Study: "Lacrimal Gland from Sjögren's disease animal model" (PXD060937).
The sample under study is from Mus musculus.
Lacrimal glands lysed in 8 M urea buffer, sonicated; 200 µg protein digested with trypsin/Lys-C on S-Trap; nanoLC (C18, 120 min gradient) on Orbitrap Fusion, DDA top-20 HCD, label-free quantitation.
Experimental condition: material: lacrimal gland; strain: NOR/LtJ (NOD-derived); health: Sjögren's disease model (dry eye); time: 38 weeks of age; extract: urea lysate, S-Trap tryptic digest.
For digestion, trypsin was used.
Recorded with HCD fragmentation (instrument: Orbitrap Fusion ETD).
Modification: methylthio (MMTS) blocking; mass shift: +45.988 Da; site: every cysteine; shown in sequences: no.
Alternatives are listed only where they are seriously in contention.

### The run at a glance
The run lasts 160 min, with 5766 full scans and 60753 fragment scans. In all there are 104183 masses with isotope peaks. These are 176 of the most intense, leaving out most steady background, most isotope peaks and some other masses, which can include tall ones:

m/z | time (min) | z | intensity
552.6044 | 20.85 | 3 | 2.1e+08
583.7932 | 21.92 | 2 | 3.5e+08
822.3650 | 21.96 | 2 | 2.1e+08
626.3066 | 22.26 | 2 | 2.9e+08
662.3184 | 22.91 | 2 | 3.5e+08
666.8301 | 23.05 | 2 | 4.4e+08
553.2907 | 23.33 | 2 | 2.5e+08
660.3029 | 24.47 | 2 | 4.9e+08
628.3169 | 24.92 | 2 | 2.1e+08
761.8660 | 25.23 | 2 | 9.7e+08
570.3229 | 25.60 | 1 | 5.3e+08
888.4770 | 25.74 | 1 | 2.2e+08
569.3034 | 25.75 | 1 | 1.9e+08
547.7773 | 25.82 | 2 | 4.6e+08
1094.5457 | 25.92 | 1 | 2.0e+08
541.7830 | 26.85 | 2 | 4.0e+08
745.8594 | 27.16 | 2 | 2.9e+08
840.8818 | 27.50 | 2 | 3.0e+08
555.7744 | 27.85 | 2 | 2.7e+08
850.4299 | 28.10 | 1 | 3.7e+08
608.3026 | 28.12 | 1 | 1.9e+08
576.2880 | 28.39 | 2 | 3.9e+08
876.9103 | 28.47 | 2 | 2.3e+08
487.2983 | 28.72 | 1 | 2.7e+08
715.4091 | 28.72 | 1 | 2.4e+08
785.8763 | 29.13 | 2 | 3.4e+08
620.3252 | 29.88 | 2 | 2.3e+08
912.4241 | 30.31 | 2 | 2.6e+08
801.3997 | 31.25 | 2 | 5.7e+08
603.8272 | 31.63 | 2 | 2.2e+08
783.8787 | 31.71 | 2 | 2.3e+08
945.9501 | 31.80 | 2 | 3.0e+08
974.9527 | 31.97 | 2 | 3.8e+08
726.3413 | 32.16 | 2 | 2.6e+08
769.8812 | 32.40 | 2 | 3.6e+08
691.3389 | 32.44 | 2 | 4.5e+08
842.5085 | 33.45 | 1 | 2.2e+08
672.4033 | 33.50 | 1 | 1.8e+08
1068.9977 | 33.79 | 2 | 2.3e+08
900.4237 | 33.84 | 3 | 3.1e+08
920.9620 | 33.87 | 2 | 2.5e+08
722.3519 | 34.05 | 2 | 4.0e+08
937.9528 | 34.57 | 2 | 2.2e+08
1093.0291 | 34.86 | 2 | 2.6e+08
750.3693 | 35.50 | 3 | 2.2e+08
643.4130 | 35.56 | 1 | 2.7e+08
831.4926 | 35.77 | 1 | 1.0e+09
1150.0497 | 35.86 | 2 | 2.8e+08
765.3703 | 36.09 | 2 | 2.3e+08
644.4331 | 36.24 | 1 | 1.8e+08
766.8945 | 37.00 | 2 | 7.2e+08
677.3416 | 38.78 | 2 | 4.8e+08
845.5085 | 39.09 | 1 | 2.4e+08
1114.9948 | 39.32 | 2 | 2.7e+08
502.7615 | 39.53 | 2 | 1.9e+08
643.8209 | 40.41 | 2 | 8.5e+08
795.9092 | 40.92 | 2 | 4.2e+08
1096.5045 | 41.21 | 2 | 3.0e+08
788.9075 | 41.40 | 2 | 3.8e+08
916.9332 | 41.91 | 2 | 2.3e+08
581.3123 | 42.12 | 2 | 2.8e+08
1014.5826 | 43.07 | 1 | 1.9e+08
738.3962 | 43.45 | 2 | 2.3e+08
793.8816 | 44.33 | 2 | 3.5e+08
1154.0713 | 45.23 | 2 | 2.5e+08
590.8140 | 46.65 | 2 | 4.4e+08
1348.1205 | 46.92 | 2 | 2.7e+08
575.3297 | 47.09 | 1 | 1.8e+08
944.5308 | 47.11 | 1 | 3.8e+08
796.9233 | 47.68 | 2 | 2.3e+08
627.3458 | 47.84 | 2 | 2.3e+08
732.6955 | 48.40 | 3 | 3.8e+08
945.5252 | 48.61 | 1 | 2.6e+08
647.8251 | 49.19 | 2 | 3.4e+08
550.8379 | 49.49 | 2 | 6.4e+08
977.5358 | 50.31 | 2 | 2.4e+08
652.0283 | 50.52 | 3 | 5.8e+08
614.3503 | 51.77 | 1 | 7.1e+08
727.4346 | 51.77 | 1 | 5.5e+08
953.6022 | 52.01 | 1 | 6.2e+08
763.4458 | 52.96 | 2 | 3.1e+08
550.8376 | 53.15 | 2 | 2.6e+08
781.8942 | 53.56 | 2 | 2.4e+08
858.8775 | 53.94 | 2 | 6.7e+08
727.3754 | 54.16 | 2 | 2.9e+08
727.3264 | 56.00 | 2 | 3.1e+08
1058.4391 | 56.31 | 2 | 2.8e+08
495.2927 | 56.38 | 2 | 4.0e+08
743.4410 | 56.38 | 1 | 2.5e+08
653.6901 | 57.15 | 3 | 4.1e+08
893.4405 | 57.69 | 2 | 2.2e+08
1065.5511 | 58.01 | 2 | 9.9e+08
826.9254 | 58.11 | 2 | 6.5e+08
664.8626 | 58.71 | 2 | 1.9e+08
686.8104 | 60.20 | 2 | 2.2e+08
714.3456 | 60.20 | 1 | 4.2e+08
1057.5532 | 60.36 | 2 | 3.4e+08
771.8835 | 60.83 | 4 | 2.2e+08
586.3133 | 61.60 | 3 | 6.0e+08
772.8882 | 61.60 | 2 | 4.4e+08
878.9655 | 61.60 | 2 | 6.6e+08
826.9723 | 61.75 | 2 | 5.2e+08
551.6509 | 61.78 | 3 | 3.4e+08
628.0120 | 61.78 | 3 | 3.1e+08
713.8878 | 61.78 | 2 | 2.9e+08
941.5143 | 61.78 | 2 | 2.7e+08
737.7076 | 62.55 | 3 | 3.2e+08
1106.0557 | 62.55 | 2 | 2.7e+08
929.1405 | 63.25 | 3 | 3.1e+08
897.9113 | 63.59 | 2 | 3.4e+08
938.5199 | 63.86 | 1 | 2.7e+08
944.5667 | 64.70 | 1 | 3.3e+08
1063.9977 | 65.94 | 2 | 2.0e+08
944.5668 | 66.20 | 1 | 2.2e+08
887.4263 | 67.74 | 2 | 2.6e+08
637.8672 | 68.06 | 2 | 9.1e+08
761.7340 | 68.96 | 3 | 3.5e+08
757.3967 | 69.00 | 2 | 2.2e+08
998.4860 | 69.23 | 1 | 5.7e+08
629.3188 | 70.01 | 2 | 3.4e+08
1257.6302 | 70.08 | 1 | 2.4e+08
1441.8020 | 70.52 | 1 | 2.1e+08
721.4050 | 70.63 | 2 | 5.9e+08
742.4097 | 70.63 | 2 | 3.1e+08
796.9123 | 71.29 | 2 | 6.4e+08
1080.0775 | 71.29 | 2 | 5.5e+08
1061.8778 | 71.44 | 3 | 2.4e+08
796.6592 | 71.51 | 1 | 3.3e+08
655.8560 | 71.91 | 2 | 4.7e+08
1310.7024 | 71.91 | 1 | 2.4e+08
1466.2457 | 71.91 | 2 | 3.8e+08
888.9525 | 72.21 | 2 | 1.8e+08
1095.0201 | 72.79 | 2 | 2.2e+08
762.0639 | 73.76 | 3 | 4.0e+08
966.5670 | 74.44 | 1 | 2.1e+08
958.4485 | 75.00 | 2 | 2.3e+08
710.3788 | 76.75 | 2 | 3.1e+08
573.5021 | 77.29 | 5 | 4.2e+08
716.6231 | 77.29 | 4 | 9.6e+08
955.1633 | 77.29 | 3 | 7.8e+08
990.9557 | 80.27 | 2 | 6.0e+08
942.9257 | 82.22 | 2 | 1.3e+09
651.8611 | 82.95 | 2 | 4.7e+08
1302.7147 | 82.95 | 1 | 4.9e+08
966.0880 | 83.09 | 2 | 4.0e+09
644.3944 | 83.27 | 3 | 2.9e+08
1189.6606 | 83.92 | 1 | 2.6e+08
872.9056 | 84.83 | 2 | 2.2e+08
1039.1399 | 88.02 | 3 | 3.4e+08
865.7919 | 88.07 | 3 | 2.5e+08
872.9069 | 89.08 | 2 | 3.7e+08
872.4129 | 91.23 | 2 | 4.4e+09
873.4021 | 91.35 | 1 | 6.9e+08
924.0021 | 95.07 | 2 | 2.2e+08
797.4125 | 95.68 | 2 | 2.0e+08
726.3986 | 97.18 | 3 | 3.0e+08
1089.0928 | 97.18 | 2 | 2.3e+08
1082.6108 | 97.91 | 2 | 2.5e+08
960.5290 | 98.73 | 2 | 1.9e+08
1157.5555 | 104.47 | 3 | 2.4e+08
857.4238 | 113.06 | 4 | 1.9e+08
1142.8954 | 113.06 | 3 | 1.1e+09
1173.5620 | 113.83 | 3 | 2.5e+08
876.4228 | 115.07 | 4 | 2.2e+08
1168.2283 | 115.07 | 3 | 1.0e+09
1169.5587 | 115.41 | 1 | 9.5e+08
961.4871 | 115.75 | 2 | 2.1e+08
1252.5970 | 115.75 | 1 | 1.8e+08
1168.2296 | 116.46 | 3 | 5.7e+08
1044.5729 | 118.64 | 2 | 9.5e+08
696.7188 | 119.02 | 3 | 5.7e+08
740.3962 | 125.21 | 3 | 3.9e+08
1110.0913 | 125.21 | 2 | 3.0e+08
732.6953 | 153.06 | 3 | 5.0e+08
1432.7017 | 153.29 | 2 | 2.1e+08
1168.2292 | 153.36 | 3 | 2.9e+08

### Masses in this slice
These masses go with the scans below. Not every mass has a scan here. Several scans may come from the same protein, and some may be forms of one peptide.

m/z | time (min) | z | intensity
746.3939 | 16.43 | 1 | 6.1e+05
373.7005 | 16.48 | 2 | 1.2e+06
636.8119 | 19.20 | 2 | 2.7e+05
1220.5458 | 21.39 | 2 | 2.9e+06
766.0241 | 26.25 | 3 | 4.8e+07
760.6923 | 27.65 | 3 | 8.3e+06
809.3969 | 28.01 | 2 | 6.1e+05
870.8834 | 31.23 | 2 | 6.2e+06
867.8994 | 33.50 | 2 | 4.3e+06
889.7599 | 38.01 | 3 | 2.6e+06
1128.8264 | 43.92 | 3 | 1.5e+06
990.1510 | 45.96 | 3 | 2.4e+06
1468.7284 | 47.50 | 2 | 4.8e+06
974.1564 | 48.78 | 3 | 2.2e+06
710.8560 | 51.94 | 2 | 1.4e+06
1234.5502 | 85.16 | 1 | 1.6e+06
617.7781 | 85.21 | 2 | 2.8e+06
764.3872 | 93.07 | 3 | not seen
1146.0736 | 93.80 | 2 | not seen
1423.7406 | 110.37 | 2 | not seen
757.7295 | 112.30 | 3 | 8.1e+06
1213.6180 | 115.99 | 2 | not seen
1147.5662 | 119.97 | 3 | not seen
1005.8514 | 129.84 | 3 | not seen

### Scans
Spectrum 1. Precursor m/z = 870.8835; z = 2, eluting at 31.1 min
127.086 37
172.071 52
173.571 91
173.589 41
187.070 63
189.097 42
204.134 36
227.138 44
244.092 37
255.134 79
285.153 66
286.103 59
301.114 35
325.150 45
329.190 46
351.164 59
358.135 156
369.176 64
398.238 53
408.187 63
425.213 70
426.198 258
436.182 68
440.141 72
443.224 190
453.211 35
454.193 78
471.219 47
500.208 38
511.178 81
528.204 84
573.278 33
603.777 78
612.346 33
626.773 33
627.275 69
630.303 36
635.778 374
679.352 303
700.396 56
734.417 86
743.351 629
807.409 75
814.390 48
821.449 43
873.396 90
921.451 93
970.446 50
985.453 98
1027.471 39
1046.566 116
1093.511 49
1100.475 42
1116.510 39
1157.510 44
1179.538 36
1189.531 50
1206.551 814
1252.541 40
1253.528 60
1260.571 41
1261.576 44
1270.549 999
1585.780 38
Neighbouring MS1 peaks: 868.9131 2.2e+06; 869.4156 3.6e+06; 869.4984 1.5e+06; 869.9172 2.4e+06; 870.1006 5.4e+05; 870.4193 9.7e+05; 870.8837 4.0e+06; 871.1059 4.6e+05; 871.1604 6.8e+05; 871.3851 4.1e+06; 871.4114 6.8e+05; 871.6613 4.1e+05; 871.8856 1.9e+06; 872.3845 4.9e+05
Assigned peaks: 1270.549 [y13] | 1206.551 [y13-CH4SO] | 743.351 [y7] | 635.778 [y13^2] | 679.352 [y7-CH4SO] | 443.224 [a5] | 358.135 [b4] | 985.453 [y10] | 921.451 [y10-CH4SO] | 528.204 [internal P[Oxidation]GDNGA] | 454.193 [b5-NH3] | 603.777 [y13-CH4SO^2] | 807.409 [y9-CH4SO] | 285.153 [internal NGL] | 187.070 [b2] | 1253.528 [y13-NH3] | 286.103 [internal P[Oxidation]GD] | 172.071 [internal NG] | 814.390 [y8] | 471.219 [b5] | 329.190 [y3] | 1157.510 [y12] | 227.138 [internal LP[Oxidation]] | 1100.475 [y11] | 1252.541 [y13-H2O] | 244.092 [internal EN] | 630.303 [y6] | 453.211 [b5-H2O] | 301.114 [b3] | 573.278 [y5] | 626.773 [y13-H2O^2]
First choice: GENGLP[Oxidation]GDNGAP[Oxidation]GPM[Oxidation]GPR (prob. 60%) / GENGLP[Oxidation]GDNGAP[Oxidation]GP[Oxidation]MGPR (prob. 25%)
Localization is not certain.
From: Collagen alpha-1(III) chain (Col3a1, P08121)

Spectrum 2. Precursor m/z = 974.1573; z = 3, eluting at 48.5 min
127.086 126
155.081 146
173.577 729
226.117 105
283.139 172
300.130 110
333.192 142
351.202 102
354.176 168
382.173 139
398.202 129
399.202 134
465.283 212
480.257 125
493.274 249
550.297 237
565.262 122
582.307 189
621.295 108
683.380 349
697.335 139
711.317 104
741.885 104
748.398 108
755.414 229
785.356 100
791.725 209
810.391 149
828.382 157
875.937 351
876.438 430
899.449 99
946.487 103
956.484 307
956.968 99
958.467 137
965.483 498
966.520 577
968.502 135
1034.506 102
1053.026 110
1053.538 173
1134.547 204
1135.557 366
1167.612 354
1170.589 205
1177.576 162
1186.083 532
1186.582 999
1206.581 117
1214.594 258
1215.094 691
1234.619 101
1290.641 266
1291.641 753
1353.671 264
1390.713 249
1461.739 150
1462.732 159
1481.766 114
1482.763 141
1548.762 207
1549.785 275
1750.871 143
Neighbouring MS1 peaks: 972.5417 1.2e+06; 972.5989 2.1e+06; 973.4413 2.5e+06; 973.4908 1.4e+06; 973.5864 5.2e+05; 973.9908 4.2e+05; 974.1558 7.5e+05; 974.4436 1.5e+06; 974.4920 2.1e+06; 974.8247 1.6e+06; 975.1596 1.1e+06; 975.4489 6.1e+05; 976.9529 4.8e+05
Assigned peaks: 1186.582 [y26^2 iso1] | 1215.094 [y27^2 iso1] | 1186.083 [y26^2] | 876.438 [y19^2 iso1] | 1167.612 [y13] | 875.937 [y19^2] | 683.380 [y7] | 1549.785 [b18-H2O] | 1353.671 [y15] | 1214.594 [y27^2] | 493.274 [b6] | 550.297 [b7] | 465.283 [a6] | 1170.589 [b14] | 283.139 [b4] | 354.176 [internal PAGQ] | 1177.576 [y26-NH3^2] | 155.081 [b2] | 1750.871 [y19] | 1482.763 [y16 iso1] | 398.202 [internal PGDK] | 127.086 [a2] | 1481.766 [y16] | 226.117 [b3]
First choice: GPAGPIGPP[Oxidation]GPAGQPGDKGEGGSP[Oxidation]GLP[Oxidation]GIAGPR (prob. 30%)
From: Collagen alpha-1(III) chain (Col3a1, P08121), if the peptide is right

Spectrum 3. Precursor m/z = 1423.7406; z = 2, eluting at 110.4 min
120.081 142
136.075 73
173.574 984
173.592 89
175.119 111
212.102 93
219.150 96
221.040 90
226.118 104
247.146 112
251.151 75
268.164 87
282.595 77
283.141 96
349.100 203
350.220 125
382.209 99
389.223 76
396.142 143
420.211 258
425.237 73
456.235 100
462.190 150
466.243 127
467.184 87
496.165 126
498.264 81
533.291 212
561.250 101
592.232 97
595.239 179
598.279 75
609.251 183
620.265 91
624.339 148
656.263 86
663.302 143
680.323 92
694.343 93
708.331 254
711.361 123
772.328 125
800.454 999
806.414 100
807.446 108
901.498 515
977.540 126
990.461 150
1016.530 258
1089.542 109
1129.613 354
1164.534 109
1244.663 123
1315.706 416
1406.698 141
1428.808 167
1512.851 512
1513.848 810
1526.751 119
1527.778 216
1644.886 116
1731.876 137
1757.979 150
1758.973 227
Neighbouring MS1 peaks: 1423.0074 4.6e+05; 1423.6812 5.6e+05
Assigned peaks: 800.454 [y8] | 901.498 [y9] | 1315.706 [y13] | 1129.613 [y11] | 420.211 [y4] | 1016.530 [y10] | 708.331 [b6] | 1758.973 [y17 iso1] | 533.291 [y5] | 349.100 [internal CAQ] | 595.239 [b5] | 1428.808 [y14] | 990.461 [b9] | 1757.979 [y17] | 624.339 [internal PNAVLE] | 396.142 [b3] | 120.081 [imm. F] | 1644.886 [y16] | 247.146 [b2] | 1089.542 [b10] | 382.209 [internal PNAV] | 283.141 [internal PNA] | 219.150 [a2] | 467.184 [b4]
First choice: FVCAQLPNAVLESISVIDTPGILSGEK (prob. 99%)
From: EH domain-containing protein 3 (Ehd3, Q9QXY6)

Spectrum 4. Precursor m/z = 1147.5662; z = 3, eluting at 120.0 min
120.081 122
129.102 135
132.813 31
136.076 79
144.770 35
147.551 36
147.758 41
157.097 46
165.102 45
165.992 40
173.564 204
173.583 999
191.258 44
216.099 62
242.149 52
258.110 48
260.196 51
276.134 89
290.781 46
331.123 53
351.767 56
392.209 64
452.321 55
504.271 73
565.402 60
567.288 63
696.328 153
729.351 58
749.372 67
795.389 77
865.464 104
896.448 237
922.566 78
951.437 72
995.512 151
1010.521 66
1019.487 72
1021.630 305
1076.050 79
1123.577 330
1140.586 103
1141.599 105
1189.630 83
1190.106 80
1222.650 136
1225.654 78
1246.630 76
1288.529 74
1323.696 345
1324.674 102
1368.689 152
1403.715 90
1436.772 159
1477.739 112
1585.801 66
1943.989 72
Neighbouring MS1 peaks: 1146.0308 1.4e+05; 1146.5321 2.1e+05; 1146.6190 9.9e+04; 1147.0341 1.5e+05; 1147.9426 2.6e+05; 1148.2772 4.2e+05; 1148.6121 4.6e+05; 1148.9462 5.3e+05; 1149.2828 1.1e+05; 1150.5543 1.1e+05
Assigned peaks: 1368.689 [y23^2] | 129.102 [a2] | 120.081 [imm. F] | 1477.739 [y25^2] | 1141.599 [y9] | 865.464 [y7] | 1140.586 [y19^2] | 1190.106 [y20^2] | 136.076 [imm. Y] | 1076.050 [y18^2] | 1246.630 [y21^2] | 504.271 [y4] | 1019.487 [y17^2] | 331.123 [internal DNT] | 260.196 [y2] | 157.097 [b2]
First choice: GVDNTFADELVELSTALEHQ[Deamidated]EYITFLEDLK (prob. 65%) / GVDNTFADELVELSTALEHQEYITFLEDLK picked at isotope +1 (prob. 15%)
Deamidation and a 13C precursor both add about 1 Da.
From: Complement component 1 Q subcomponent-binding protein, mitochondrial (C1qbp, Q8R5L1), if the peptide is right

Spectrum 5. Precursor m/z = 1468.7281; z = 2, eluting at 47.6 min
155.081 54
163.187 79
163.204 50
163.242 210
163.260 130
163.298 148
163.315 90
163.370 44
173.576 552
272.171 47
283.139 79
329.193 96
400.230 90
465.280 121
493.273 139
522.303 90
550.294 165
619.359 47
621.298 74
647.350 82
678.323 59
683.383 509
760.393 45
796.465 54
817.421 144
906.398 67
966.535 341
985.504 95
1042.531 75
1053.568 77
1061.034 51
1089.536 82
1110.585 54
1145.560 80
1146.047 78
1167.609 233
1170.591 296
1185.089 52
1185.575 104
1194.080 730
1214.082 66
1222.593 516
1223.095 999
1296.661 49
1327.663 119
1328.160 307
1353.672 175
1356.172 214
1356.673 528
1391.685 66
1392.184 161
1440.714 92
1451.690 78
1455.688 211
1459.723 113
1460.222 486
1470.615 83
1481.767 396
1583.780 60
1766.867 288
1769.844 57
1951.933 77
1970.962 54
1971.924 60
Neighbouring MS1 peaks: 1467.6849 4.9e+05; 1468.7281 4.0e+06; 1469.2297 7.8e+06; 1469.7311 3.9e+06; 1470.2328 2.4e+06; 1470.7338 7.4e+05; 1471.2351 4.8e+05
Assigned peaks: 1223.095 [y27^2 iso1] | 1194.080 [y26^2] | 1356.673 [y30^2 iso1] | 1222.593 [y27^2] | 683.383 [y7] | 1460.222 [p-NH3^2] | 1481.767 [y16] | 966.535 [y10] | 1328.160 [y29^2 iso1] | 1170.591 [b14] | 1766.867 [y19] | 1167.609 [y13] | 1356.172 [y30^2] | 1455.688 [b17] | 1353.672 [y15] | 550.294 [b7] | 1392.184 [y31^2 iso1] | 817.421 [b10] | 493.273 [b6] | 465.280 [a6] | 1327.663 [y29^2] | 1459.723 [p-H2O^2] | 1185.575 [y26-NH3^2] | 329.193 [y3] | 985.504 [b12] | 400.230 [y4] | 522.303 [a7] | 647.350 [b8] | 1145.560 [y25^2] | 283.139 [b4] | 1951.933 [y21] | 1053.568 [y11] | 1042.531 [b13] | 1214.082 [y27-NH3^2] | 1391.685 [y31^2] | 1583.780 [b18] | 1769.844 [b20] | 1110.585 [y12] | 155.081 [b2] | 796.465 [y8] | 1296.661 [y14] | 272.171 [y2] | 619.359 [a8] | 760.393 [b9]
First choice: GPAGPIGPP[Oxidation]GPAGQP[Oxidation]GDKGEGGSP[Oxidation]GLP[Oxidation]GIAGPR (prob. 75%)
From: Collagen alpha-1(III) chain (Col3a1, P08121), if the peptide is right

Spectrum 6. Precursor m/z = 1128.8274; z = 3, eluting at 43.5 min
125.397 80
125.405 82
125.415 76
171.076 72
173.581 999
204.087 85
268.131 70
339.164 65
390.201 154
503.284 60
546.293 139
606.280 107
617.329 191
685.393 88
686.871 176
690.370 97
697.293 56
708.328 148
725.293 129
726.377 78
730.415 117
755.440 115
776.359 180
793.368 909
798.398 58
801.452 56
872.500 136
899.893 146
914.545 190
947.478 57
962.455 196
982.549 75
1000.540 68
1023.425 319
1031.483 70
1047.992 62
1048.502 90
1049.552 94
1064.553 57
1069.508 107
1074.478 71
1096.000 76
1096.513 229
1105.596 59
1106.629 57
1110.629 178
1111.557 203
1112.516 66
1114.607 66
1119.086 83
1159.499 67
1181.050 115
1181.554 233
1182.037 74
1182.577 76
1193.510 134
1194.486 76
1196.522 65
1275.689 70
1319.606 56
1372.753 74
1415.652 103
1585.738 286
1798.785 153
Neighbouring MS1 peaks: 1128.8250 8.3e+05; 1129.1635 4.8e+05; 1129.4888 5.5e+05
Assigned peaks: 617.329 [y7] | 390.201 [y4] | 546.293 [y6] | 730.415 [y8] | 801.452 [y9]
First choice: GSEGSPGHPGQ[Deamidated]PGPPGPPGAPGPCCGGGAAAIAGVGGEK picked at isotope +2 (prob. 45%) / GSEGSPGHPGQPGPPGPPGAPGPCCGGGAAAIAGVGGEK picked at isotope +3 (prob. 15%)
Deamidation and a 13C precursor both add about 1 Da.
From: Collagen alpha-1(III) chain (Col3a1, P08121), if the peptide is right

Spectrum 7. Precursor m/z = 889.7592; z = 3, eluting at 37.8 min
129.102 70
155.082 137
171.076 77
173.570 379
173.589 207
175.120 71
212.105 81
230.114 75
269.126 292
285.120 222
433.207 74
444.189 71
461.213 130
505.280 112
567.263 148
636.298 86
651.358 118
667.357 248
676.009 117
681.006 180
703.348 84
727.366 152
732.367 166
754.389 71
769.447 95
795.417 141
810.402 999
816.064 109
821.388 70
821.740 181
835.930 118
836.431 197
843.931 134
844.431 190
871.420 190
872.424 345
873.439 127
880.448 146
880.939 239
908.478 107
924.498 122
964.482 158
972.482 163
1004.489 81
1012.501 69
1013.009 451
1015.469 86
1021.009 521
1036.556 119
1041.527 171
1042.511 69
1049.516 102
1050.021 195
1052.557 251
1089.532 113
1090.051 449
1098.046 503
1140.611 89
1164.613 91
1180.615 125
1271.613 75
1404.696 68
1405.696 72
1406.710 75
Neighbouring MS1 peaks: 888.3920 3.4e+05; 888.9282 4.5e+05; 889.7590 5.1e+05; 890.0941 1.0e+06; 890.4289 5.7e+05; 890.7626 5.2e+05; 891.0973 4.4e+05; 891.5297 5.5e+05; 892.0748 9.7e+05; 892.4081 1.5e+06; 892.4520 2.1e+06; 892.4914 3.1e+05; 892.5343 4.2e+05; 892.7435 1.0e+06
Assigned peaks: 1021.009 [y23^2] | 1098.046 [y25^2] | 269.126 [internal PGN] | 1052.557 [y12] | 667.357 [y7] | 1050.021 [y24^2 iso1] | 844.431 [y19^2 iso1] | 821.740 [y28^3] | 972.482 [y22^2] | 843.931 [y19^2] | 1180.615 [y13] | 924.498 [y10] | 1089.532 [y25-NH3^2] | 1049.516 [y24^2] | 175.120 [y1] | 754.389 [y8] | 1012.501 [y23-NH3^2]
First choice: GFPGNPGPP[Oxidation]GSP[Oxidation]GAAGHQGAIGSP[Oxidation]GPAGPR (prob. 10%) / GFPGNP[Oxidation]GPP[Oxidation]GSPGAAGHQGAIGSP[Oxidation]GPAGPR (prob. 5%) / GFPGNP[Oxidation]GPPGSP[Oxidation]GAAGHQGAIGSP[Oxidation]GPAGPR (prob. 5%) / GFP[Oxidation]GNPGPP[Oxidation]GSPGAAGHQGAIGSP[Oxidation]GPAGPR (prob. 5%)
Localization is not certain.
From: Collagen alpha-1(III) chain (Col3a1, P08121), if the peptide is right

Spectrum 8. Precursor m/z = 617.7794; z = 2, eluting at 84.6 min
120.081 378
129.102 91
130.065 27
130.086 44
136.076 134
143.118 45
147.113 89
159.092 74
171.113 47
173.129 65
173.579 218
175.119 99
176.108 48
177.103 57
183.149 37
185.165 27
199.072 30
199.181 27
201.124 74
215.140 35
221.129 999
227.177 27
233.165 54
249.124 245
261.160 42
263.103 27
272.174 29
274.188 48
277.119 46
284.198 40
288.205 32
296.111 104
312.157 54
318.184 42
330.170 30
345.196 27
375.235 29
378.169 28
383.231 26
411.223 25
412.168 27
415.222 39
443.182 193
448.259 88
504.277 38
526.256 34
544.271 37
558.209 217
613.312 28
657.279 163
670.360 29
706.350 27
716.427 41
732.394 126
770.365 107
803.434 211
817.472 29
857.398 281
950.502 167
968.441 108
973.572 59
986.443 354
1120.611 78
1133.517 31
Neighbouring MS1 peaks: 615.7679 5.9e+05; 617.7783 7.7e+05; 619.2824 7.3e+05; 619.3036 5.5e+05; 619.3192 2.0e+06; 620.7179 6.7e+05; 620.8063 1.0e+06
Assigned peaks: 221.129 [a2] | 120.081 [imm. F] | 986.443 [y8] | 857.398 [y7] | 249.124 [b2] | 558.209 [y4] | 443.182 [y3] | 657.279 [y5] | 770.365 [y6] | 296.111 [y2] | 129.102 [y1-H2O] | 147.113 [y1] | 201.124 [internal SL] | 173.129 [internal SL-CO] | 312.157 [internal ESL-H2O] | 277.119 [internal FE] | 130.086 [y1-NH3] | 415.222 [internal SLVD] | 1133.517 [y9] | 330.170 [internal ESL] | 378.169 [b3] | 263.103 [internal DF]
First choice: TFESLVDFCK (prob. 99%)
From: Hydroxyacyl-coenzyme A dehydrogenase, mitochondrial (Hadh, Q61425)

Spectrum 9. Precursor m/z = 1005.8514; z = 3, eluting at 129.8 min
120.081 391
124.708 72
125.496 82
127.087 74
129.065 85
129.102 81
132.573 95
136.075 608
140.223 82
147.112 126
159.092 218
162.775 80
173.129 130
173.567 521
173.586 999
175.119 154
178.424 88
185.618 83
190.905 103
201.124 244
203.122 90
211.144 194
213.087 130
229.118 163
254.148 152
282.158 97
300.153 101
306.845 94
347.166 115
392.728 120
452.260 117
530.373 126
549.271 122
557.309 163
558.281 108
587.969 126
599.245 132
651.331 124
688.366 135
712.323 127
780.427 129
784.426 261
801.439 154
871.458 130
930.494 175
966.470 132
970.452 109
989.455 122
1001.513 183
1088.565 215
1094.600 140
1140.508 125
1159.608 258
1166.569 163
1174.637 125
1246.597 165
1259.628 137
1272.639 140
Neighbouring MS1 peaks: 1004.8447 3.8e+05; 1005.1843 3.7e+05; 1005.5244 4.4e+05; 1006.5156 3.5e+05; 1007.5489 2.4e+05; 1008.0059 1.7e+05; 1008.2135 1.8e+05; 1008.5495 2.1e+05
Assigned peaks: 120.081 [imm. F] | 784.426 [b7] | 1159.608 [y11] | 201.124 [b2] | 1088.565 [y10] | 1001.513 [y9] | 930.494 [y8] | 801.439 [y7] | 175.119 [y1] | 688.366 [y6] | 173.129 [a2]
First choice: SLEPPLFPLDMFNELLASAELEVVGER (prob. 90%)
From: Rho GTPase activating protein 4 (Arhgap4, B1AUY3)

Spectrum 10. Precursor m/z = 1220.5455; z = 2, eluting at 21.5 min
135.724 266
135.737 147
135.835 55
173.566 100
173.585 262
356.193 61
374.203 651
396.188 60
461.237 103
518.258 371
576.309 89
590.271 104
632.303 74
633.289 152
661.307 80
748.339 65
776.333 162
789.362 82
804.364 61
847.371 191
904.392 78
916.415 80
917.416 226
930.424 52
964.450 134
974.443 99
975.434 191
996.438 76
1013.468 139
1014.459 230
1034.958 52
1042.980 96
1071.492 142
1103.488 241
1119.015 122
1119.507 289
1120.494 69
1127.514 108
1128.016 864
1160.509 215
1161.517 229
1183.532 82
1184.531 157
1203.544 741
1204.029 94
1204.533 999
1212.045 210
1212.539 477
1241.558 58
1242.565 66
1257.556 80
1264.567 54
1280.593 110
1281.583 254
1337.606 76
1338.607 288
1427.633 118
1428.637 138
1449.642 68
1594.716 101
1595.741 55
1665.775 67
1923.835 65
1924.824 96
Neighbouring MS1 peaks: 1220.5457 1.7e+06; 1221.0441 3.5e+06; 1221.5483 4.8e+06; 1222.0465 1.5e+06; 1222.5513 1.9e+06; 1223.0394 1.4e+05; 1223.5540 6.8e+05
Assigned peaks: 374.203 [y4] | 1212.539 [p-NH3^2 iso1] | 518.258 [y6] | 1119.507 [y25-NH3^2 iso1] | 1103.488 [b12] | 1161.517 [b13 iso1] | 1160.509 [b13] | 1212.045 [p-NH3^2] | 847.371 [b9] | 975.434 [b11] | 776.333 [b8] | 1013.468 [y11] | 1428.637 [b16 iso1] | 1119.015 [y25-NH3^2] | 1427.633 [b16] | 1280.593 [y14] | 1127.514 [y25^2] | 590.271 [internal P[Oxidation]GPQGH] | 461.237 [y5] | 1183.532 [y13] | 1257.556 [b14] | 916.415 [y10] | 904.392 [b10] | 1337.606 [y15] | 996.438 [y11-NH3] | 632.303 [y7] | 748.339 [a8] | 356.193 [y4-H2O] | 396.188 [internal P[Oxidation]GPQ]
First choice: GEP[Oxidation]GPQGHAGAQGPP[Oxidation]GPP[Oxidation]GNNGSP[Oxidation]GGK (prob. 65%)
From: Collagen alpha-1(III) chain (Col3a1, P08121), if the peptide is right

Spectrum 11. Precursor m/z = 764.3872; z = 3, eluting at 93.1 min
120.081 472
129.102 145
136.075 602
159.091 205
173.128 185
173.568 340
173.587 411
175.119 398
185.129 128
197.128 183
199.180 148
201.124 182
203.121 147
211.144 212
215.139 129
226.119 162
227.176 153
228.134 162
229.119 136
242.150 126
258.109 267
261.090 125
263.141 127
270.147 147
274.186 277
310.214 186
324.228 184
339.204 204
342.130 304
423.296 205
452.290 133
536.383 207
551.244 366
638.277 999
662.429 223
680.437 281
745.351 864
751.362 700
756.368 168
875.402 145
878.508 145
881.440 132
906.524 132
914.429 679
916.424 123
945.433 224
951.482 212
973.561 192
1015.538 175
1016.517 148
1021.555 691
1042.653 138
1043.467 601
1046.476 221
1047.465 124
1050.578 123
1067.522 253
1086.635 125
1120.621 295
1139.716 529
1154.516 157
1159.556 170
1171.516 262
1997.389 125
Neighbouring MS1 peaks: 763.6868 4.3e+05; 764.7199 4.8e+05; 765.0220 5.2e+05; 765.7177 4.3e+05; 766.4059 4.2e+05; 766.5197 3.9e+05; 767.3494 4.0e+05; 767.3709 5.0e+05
Assigned peaks: 638.277 [y5] | 751.362 [y6] | 1021.555 [b10] | 914.429 [y7] | 136.075 [imm. Y] | 1043.467 [y8] | 175.119 [y1] | 551.244 [y4] | 342.130 [internal PED] | 1120.621 [b11] | 680.437 [b7] | 258.109 [internal QE] | 1171.516 [y9] | 662.429 [b7-H2O] | 211.144 [internal PL] | 536.383 [b5] | 423.296 [b4] | 310.214 [b3] | 173.128 [internal LS-CO] | 324.228 [internal PLI] | 197.128 [b2] | 201.124 [internal LS] | 228.134 [internal VQ] | 1154.516 [y9-NH3] | 227.176 [internal LI] | 199.180 [internal LI-CO] | 906.524 [b9]
First choice: VPLILGSPEDVQEYLSCVQR (prob. 99%)
From: Fructose-1,6-bisphosphatase isozyme 2 (Fbp2, P70695)

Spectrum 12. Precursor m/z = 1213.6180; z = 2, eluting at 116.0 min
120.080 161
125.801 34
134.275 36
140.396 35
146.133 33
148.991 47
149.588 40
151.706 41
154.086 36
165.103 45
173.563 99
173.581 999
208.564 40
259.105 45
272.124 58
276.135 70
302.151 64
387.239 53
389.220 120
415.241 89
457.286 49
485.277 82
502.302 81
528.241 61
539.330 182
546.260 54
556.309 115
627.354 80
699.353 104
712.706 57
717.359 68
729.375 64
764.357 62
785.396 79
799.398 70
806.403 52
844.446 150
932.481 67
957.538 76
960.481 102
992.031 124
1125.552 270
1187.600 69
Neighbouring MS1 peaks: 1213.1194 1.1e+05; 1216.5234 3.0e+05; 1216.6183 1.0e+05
Assigned peaks: -
First choice: no peptide assigned

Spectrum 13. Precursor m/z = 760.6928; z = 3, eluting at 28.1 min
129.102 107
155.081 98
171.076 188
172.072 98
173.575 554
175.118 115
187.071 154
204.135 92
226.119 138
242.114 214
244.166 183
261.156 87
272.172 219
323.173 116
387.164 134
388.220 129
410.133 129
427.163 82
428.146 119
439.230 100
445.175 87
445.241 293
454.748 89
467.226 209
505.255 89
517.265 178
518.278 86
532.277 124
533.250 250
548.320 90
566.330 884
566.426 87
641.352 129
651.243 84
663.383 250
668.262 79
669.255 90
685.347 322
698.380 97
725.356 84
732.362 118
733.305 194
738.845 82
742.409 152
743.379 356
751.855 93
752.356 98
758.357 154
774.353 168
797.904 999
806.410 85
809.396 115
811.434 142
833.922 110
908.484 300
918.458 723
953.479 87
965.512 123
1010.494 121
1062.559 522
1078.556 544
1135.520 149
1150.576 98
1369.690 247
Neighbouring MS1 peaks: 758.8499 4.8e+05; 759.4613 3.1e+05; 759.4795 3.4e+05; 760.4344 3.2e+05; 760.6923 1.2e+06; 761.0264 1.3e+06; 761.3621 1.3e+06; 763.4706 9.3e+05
Assigned peaks: 797.904 [y18^2] | 918.458 [y21^2] | 1078.556 [y12] | 685.347 [y15^2] | 908.484 [y10] | 445.241 [y5] | 1369.690 [y15] | 242.114 [internal P[Oxidation]GA] | 467.226 [internal P[Oxidation]GAPGA] | 187.071 [b2] | 811.434 [y9] | 226.119 [internal GAP] | 388.220 [y4] | 965.512 [y11] | 428.146 [b5-NH3] | 323.173 [internal PGAP] | 129.102 [y1-H2O] | 698.380 [y8] | 204.135 [y2] | 669.255 [b8-NH3] | 454.748 [y10^2] | 445.175 [b5] | 427.163 [b5-H2O] | 668.262 [b8-H2O]
First choice: GENGSP[Oxidation]GAPGAPGHP[Oxidation]GPP[Oxidation]GPVGPSGK (prob. 35%) / GENGSP[Oxidation]GAPGAP[Oxidation]GHPGPP[Oxidation]GPVGPSGK (prob. 35%)
Localization is not certain.
From: Collagen alpha-1(III) chain (Col3a1, P08121), if the peptide is right

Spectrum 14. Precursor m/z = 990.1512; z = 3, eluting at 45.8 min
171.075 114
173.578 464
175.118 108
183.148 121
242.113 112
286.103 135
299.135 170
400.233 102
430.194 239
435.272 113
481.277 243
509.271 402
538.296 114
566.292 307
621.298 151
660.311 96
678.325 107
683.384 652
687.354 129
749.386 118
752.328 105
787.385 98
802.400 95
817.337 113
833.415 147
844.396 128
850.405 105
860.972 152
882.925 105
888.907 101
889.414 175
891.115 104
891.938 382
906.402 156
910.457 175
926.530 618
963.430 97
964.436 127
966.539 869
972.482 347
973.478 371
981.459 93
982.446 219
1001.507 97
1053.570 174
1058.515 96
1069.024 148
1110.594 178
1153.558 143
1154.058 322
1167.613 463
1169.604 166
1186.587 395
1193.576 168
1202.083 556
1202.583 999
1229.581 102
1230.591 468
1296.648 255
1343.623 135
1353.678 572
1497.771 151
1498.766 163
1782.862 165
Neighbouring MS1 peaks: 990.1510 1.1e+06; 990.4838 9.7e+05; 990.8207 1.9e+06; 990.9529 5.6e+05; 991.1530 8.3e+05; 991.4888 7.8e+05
Assigned peaks: 1202.583 [b14] | 966.539 [y10] | 683.384 [y7] | 1353.678 [y15] | 1202.083 [y26^2] | 1230.591 [y27^2] | 1167.613 [y13] | 509.271 [b6] | 1154.058 [y25^2 iso1] | 566.292 [b7] | 1296.648 [y14] | 481.277 [a6] | 430.194 [internal DKGE] | 1110.594 [y12] | 1053.570 [y11] | 299.135 [b4] | 1193.576 [y26-NH3^2] | 833.415 [b10] | 1153.558 [y25^2] | 286.103 [internal P[Oxidation]GD] | 171.075 [b2] | 538.296 [a7] | 242.113 [b3] | 175.118 [y1] | 400.233 [y4]
First choice: GP[Oxidation]AGPIGPP[Oxidation]GP[Oxidation]AGQP[Oxidation]GDKGEGGSP[Oxidation]GLP[Oxidation]GIAGPR (prob. 70%)
From: Collagen alpha-1(III) chain (Col3a1, P08121), if the peptide is right

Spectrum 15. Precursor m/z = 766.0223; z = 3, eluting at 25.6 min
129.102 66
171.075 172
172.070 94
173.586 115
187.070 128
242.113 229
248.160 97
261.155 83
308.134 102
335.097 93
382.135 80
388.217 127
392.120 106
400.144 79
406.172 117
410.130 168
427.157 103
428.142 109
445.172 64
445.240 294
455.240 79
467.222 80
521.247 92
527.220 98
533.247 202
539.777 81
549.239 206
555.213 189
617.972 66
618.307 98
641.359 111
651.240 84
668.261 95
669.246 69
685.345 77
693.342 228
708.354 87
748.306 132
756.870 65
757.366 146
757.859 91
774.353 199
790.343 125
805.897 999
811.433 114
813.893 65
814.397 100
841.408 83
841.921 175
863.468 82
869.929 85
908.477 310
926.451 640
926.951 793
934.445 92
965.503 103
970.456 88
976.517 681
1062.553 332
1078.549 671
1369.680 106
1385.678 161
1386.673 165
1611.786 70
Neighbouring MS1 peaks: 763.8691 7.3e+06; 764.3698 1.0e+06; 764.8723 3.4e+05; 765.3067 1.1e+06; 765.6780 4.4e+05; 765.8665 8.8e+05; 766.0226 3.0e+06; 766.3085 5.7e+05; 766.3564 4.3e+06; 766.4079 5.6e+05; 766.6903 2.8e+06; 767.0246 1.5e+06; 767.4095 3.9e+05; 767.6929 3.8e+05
Assigned peaks: 805.897 [y18^2] | 926.951 [y21^2 iso1] | 1078.549 [y12] | 926.451 [y21^2] | 908.477 [y10] | 445.240 [y5] | 242.113 [internal P[Oxidation]GA] | 693.342 [y15^2] | 533.247 [internal PGAP[Oxidation]GH] | 171.075 [internal P[Oxidation]G] | 1386.673 [y15 iso1] | 1385.678 [y15] | 757.366 [y17^2] | 187.070 [b2] | 388.217 [y4] | 811.433 [y9] | 641.359 [y7] | 428.142 [b5-NH3] | 427.157 [b5-H2O] | 965.503 [y11] | 308.134 [internal P[Oxidation]GH] | 668.261 [b8-H2O] | 172.070 [internal NG] | 869.929 [y20^2] | 841.408 [y19^2] | 539.777 [y12^2] | 467.222 [internal P[Oxidation]GAPGA] | 669.246 [b8-NH3] | 129.102 [y1-H2O]
First choice: GENGSP[Oxidation]GAPGAP[Oxidation]GHP[Oxidation]GPP[Oxidation]GPVGPSGK (prob. 70%)
From: Collagen alpha-1(III) chain (Col3a1, P08121), if the peptide is right

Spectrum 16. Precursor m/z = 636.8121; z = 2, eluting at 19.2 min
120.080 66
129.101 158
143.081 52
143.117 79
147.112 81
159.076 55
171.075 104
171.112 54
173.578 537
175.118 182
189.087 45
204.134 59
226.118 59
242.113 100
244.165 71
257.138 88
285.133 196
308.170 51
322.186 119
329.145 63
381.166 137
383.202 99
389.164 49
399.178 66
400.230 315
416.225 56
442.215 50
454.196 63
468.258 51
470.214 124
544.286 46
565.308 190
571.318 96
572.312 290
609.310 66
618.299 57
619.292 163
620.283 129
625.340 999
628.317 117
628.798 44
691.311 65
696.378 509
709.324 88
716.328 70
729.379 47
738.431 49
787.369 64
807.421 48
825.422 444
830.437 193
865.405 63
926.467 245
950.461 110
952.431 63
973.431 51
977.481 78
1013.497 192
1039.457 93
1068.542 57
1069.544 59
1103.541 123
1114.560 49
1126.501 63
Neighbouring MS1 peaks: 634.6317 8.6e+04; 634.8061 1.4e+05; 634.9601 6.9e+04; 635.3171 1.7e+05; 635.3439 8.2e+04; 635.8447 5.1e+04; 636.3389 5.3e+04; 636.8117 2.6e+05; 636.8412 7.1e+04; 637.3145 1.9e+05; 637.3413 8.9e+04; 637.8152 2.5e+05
Assigned peaks: 625.340 [y5] | 696.378 [y6] | 825.422 [y7] | 400.230 [y3] | 926.467 [y8] | 1013.497 [y9] | 175.118 [y1] | 171.075 [internal ST-H2O] | 242.113 [b3-H2O] | 383.202 [y3-NH3] | 952.431 [b10-H2O] | 329.145 [b4-H2O] | 226.118 [internal PQ] | 159.076 [b2] | 389.164 [internal STEA] | 189.087 [internal ST]
First choice: ASTSTEAPQPQR (prob. 99%)
From: Lipopolysaccharide-responsive and beige-like anchor protein (Lrba, Q9ESE1)

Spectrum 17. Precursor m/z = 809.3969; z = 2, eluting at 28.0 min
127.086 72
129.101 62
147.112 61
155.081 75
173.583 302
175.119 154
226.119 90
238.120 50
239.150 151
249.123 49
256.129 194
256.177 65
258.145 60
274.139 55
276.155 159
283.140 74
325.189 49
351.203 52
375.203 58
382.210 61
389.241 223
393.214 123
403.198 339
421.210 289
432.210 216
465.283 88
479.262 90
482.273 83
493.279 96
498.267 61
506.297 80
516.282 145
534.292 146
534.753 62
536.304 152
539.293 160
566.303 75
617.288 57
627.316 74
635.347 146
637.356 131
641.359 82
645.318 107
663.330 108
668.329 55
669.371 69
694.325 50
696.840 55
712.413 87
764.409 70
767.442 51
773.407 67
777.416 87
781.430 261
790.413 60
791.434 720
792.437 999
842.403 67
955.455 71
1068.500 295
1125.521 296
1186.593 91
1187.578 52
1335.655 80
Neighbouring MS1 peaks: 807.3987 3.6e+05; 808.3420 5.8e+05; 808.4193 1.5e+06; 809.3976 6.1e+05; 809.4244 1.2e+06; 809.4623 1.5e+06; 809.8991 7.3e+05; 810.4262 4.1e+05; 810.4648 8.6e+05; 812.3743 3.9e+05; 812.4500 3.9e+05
Assigned peaks: 1125.521 [y12] | 1068.500 [y11] | 432.210 [y4] | 493.279 [b6] | 1186.593 [b14] | 226.119 [b3] | 465.283 [a6] | 1335.655 [y14] | 155.081 [b2] | 283.140 [b4] | 127.086 [a2] | 955.455 [y10] | 842.403 [y9] | 129.101 [y1-H2O] | 534.753 [y11^2] | 147.112 [y1] | 617.288 [y6] | 696.840 [y15^2] | 668.329 [y14^2] | 325.189 [internal GPIG]
First choice: GPAGPIGP[Oxidation]P[Oxidation]GPAGQP[Oxidation]GDK (prob. 75%)
From: Collagen alpha-1(III) chain (Col3a1, P08121), if the peptide is right

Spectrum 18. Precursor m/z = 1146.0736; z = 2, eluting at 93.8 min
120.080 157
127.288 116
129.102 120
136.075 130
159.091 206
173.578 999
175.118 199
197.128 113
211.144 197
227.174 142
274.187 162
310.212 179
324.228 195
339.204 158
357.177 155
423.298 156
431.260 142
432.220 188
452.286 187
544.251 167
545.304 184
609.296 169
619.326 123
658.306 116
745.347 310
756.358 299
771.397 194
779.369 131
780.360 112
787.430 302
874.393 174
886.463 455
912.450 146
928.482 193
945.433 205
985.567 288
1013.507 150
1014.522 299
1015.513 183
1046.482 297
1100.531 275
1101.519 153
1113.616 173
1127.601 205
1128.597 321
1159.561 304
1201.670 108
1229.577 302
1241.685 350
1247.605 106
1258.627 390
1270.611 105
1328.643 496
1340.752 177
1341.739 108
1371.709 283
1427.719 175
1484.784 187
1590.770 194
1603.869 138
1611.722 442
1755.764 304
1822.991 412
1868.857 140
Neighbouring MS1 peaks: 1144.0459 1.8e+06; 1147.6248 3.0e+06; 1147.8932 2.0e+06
The same neutral mass as scan 11, at another charge. The peaks in common include scan 11's b2, b3, b4 and y1.
Assigned peaks: 1611.722 [y13] | 1755.764 [y15] | 175.118 [y1] | 310.212 [b3] | 423.298 [b4] | 1868.857 [y16] | 136.075 [imm. Y] | 197.128 [b2] | 1270.611 [y10]
First choice: VPLILGSPEDVQEYLSCVQR (prob. 90%)
From: Fructose-1,6-bisphosphatase isozyme 2 (Fbp2, P70695)
Another precursor seems to contribute: IAEGVPQLLIVLTAEPSGDDVR [z=2] - 274.187 [y2] | 745.347 [y7] | 874.393 [y8] | 945.433 [y9] | 1046.482 [y10] | 1159.561 [y11] | 1258.627 [y12] | 1371.709 [y13] | 1822.991 [y17]

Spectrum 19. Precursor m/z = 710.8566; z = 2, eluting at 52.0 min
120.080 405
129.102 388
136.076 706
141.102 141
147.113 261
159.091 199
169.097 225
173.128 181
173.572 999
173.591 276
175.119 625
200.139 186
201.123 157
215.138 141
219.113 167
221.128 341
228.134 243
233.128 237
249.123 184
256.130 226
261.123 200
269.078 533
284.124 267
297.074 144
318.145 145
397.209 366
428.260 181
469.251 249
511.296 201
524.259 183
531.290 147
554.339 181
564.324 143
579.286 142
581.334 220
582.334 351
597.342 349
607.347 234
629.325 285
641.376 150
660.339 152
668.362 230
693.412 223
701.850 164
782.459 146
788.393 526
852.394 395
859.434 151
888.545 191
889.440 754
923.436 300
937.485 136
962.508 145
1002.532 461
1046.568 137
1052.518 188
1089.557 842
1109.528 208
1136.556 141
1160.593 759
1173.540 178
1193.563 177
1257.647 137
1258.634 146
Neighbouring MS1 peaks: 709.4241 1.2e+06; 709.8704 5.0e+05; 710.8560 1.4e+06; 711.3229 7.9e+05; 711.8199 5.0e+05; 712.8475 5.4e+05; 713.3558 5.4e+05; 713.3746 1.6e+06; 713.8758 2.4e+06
Assigned peaks: 1089.557 [y9] | 1160.593 [y10] | 889.440 [y7] | 136.076 [imm. Y] | 175.119 [y1] | 788.393 [y6] | 1002.532 [y8] | 629.325 [y11^2] | 233.128 [a2] | 256.130 [internal PAS] | 261.123 [b2] | 701.850 [p-H2O^2] | 660.339 [y5] | 531.290 [y4] | 1257.647 [y11]
First choice: YPASLTQELQDR (prob. 99%)
From: Protein mono-ADP-ribosyltransferase PARP9 (Parp9, Q8CAS9)

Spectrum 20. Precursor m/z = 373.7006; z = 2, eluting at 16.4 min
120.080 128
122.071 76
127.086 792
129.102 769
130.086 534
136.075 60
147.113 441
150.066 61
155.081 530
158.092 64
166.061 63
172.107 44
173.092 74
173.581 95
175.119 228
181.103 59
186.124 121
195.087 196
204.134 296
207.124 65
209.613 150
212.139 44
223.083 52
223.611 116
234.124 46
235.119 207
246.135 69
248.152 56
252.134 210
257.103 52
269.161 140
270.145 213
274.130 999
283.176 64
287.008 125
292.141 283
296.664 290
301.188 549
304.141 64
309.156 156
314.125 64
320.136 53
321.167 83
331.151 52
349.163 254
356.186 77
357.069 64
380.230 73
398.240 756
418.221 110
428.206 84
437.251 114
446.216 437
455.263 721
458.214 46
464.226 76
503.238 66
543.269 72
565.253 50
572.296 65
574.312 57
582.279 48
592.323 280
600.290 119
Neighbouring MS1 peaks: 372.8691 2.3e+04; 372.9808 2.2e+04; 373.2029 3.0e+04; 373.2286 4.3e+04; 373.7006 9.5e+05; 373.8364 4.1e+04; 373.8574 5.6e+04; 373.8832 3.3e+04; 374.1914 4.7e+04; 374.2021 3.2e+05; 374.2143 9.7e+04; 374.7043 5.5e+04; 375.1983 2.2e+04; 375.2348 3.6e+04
Assigned peaks: 274.130 [b3-H2O] | 127.086 [a2] | 129.102 [y1-H2O] | 398.240 [y4] | 455.263 [y5] | 301.188 [y3] | 130.086 [y1-NH3] | 155.081 [b2] | 147.113 [y1] | 446.216 [b5] | 204.134 [y2] | 296.664 [y6^2] | 292.141 [b3] | 592.323 [y6] | 349.163 [b4] | 252.134 [internal GPP] | 235.119 [internal PH] | 195.087 [internal HG] | 309.156 [internal GPPG] | 186.124 [y2-H2O] | 600.290 [b7] | 223.611 [b5^2] | 418.221 [a5] | 428.206 [b5-H2O] | 321.167 [a4] | 380.230 [y4-H2O] | 543.269 [b6] | 207.124 [internal PH-CO] | 572.296 [a7] | 283.176 [y3-H2O] | 331.151 [b4-H2O] | 582.279 [b7-H2O]
First choice: GPHGPPGK (prob. 99%)
From: Collagen alpha-1(III) chain (Col3a1, P08121)

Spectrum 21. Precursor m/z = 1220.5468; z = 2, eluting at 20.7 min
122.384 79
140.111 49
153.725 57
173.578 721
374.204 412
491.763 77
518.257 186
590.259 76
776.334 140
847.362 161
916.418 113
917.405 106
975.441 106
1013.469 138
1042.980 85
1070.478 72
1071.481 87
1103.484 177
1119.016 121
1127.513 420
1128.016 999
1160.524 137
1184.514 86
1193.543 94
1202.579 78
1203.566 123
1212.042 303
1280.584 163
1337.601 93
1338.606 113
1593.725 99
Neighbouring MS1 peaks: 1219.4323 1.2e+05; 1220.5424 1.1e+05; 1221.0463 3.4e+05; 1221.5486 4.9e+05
Assigned peaks: 1128.016 [y25^2 iso1] | 1127.513 [y25^2] | 374.204 [y4] | 1212.042 [p-NH3^2] | 518.257 [y6] | 1103.484 [b12] | 1280.584 [y14] | 847.362 [b9] | 776.334 [b8] | 1013.469 [y11] | 1160.524 [b13] | 1119.016 [y25-NH3^2] | 916.418 [y10] | 1338.606 [y15 iso1] | 975.441 [b11] | 1593.725 [y18] | 1337.601 [y15] | 1071.481 [y12 iso1] | 1070.478 [y12]
First choice: GEP[Oxidation]GPQGHAGAQGPP[Oxidation]GPP[Oxidation]GNNGSP[Oxidation]GGK (prob. 35%)
From: Collagen alpha-1(III) chain (Col3a1, P08121), if the peptide is right

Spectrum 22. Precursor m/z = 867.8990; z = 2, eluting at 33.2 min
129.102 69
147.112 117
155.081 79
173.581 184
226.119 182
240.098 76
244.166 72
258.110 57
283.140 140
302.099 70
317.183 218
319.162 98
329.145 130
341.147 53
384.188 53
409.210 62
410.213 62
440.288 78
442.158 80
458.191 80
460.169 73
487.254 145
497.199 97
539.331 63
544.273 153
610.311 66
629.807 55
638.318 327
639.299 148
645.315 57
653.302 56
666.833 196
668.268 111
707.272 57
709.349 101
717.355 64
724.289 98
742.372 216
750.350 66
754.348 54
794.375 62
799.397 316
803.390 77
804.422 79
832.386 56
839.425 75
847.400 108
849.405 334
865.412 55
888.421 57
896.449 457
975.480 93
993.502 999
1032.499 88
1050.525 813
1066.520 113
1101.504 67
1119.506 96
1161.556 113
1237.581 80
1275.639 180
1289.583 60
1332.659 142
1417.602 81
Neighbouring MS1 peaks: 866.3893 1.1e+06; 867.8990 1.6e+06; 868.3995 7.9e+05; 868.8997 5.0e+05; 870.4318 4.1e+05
Assigned peaks: 993.502 [y11] | 1050.525 [y12] | 896.449 [y10] | 638.318 [y14^2] | 799.397 [y9] | 742.372 [y8] | 666.833 [y15^2] | 226.119 [internal PQ] | 1275.639 [y14] | 544.273 [y6] | 487.254 [y5] | 1332.659 [y15] | 283.140 [internal GPQ] | 147.112 [y1] | 1161.556 [y13-NH3] | 724.289 [b8-H2O] | 319.162 [y3] | 442.158 [b5-H2O] | 155.081 [internal GP] | 460.169 [b5] | 302.099 [b3] | 129.102 [y1-H2O] | 717.355 [y16^2] | 645.315 [y7] | 629.807 [y14-NH3^2] | 341.147 [internal PAGD] | 384.188 [internal TGPQ]
First choice: N[Deamidated]GETGPQGPPGPTGPAGDK (prob. 98%)
From: Collagen alpha-1(III) chain (Col3a1, P08121)

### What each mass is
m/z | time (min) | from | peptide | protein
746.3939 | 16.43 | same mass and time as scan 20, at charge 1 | GPHGPPGK | Col3a1
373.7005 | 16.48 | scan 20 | GPHGPPGK | Col3a1
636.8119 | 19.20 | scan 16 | ASTSTEAPQPQR | Lrba
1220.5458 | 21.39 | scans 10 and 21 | GEP[Oxidation]GPQGHAGAQGPP[Oxidation]GPP[Oxidation]GNNGSP[Oxidation]GGK (uncertain) | Col3a1, if the peptide is right
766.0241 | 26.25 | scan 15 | GENGSP[Oxidation]GAPGAP[Oxidation]GHP[Oxidation]GPP[Oxidation]GPVGPSGK (uncertain) | Col3a1, if the peptide is right
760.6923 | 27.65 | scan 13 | GENGSP[Oxidation]GAPGAPGHP[Oxidation]GPP[Oxidation]GPVGPSGK (only a guess) | Col3a1, if the peptide is right
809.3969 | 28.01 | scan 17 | GPAGPIGP[Oxidation]P[Oxidation]GPAGQP[Oxidation]GDK (uncertain) | Col3a1, if the peptide is right
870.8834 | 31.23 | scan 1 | GENGLP[Oxidation]GDNGAP[Oxidation]GPM[Oxidation]GPR (site uncertain) | Col3a1
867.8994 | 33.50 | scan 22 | N[Deamidated]GETGPQGPPGPTGPAGDK | Col3a1
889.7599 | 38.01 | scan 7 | GFPGNPGPP[Oxidation]GSP[Oxidation]GAAGHQGAIGSP[Oxidation]GPAGPR (only a guess) | Col3a1, if the peptide is right
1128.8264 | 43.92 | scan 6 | GSEGSPGHPGQ[Deamidated]PGPPGPPGAPGPCCGGGAAAIAGVGGEK picked at isotope +2 (only a guess) | Col3a1, if the peptide is right
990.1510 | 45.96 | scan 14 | GP[Oxidation]AGPIGPP[Oxidation]GP[Oxidation]AGQP[Oxidation]GDKGEGGSP[Oxidation]GLP[Oxidation]GIAGPR (uncertain) | Col3a1, if the peptide is right
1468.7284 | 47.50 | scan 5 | GPAGPIGPP[Oxidation]GPAGQP[Oxidation]GDKGEGGSP[Oxidation]GLP[Oxidation]GIAGPR (uncertain) | Col3a1, if the peptide is right
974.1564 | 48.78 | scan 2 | GPAGPIGPP[Oxidation]GPAGQPGDKGEGGSP[Oxidation]GLP[Oxidation]GIAGPR (only a guess) | Col3a1, if the peptide is right
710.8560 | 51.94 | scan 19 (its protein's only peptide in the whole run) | YPASLTQELQDR | Parp9 (rests on one peptide)
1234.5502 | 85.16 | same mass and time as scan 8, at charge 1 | TFESLVDFCK | Hadh
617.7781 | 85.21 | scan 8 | TFESLVDFCK | Hadh
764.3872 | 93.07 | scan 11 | VPLILGSPEDVQEYLSCVQR | Fbp2
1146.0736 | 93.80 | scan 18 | VPLILGSPEDVQEYLSCVQR | Fbp2
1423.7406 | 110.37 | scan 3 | FVCAQLPNAVLESISVIDTPGILSGEK | Ehd3
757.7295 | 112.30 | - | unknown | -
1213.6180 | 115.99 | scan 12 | unknown | -
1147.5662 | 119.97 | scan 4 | GVDNTFADELVELSTALEHQ[Deamidated]EYITFLEDLK (uncertain) | C1qbp, if the peptide is right
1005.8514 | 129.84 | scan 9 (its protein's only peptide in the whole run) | SLEPPLFPLDMFNELLASAELEVVGER | Arhgap4 (rests on one peptide)

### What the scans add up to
- Scans 1, 20 and 22: 3 peptides of Collagen alpha-1(III) chain (Col3a1, P08121). These scans cover residues 284-301, 610-628 and 1142-1149 of its 1464 residues. Scans 2, 5, 6, 7, 10, 13, 14, 15, 17 and 21 may belong here too.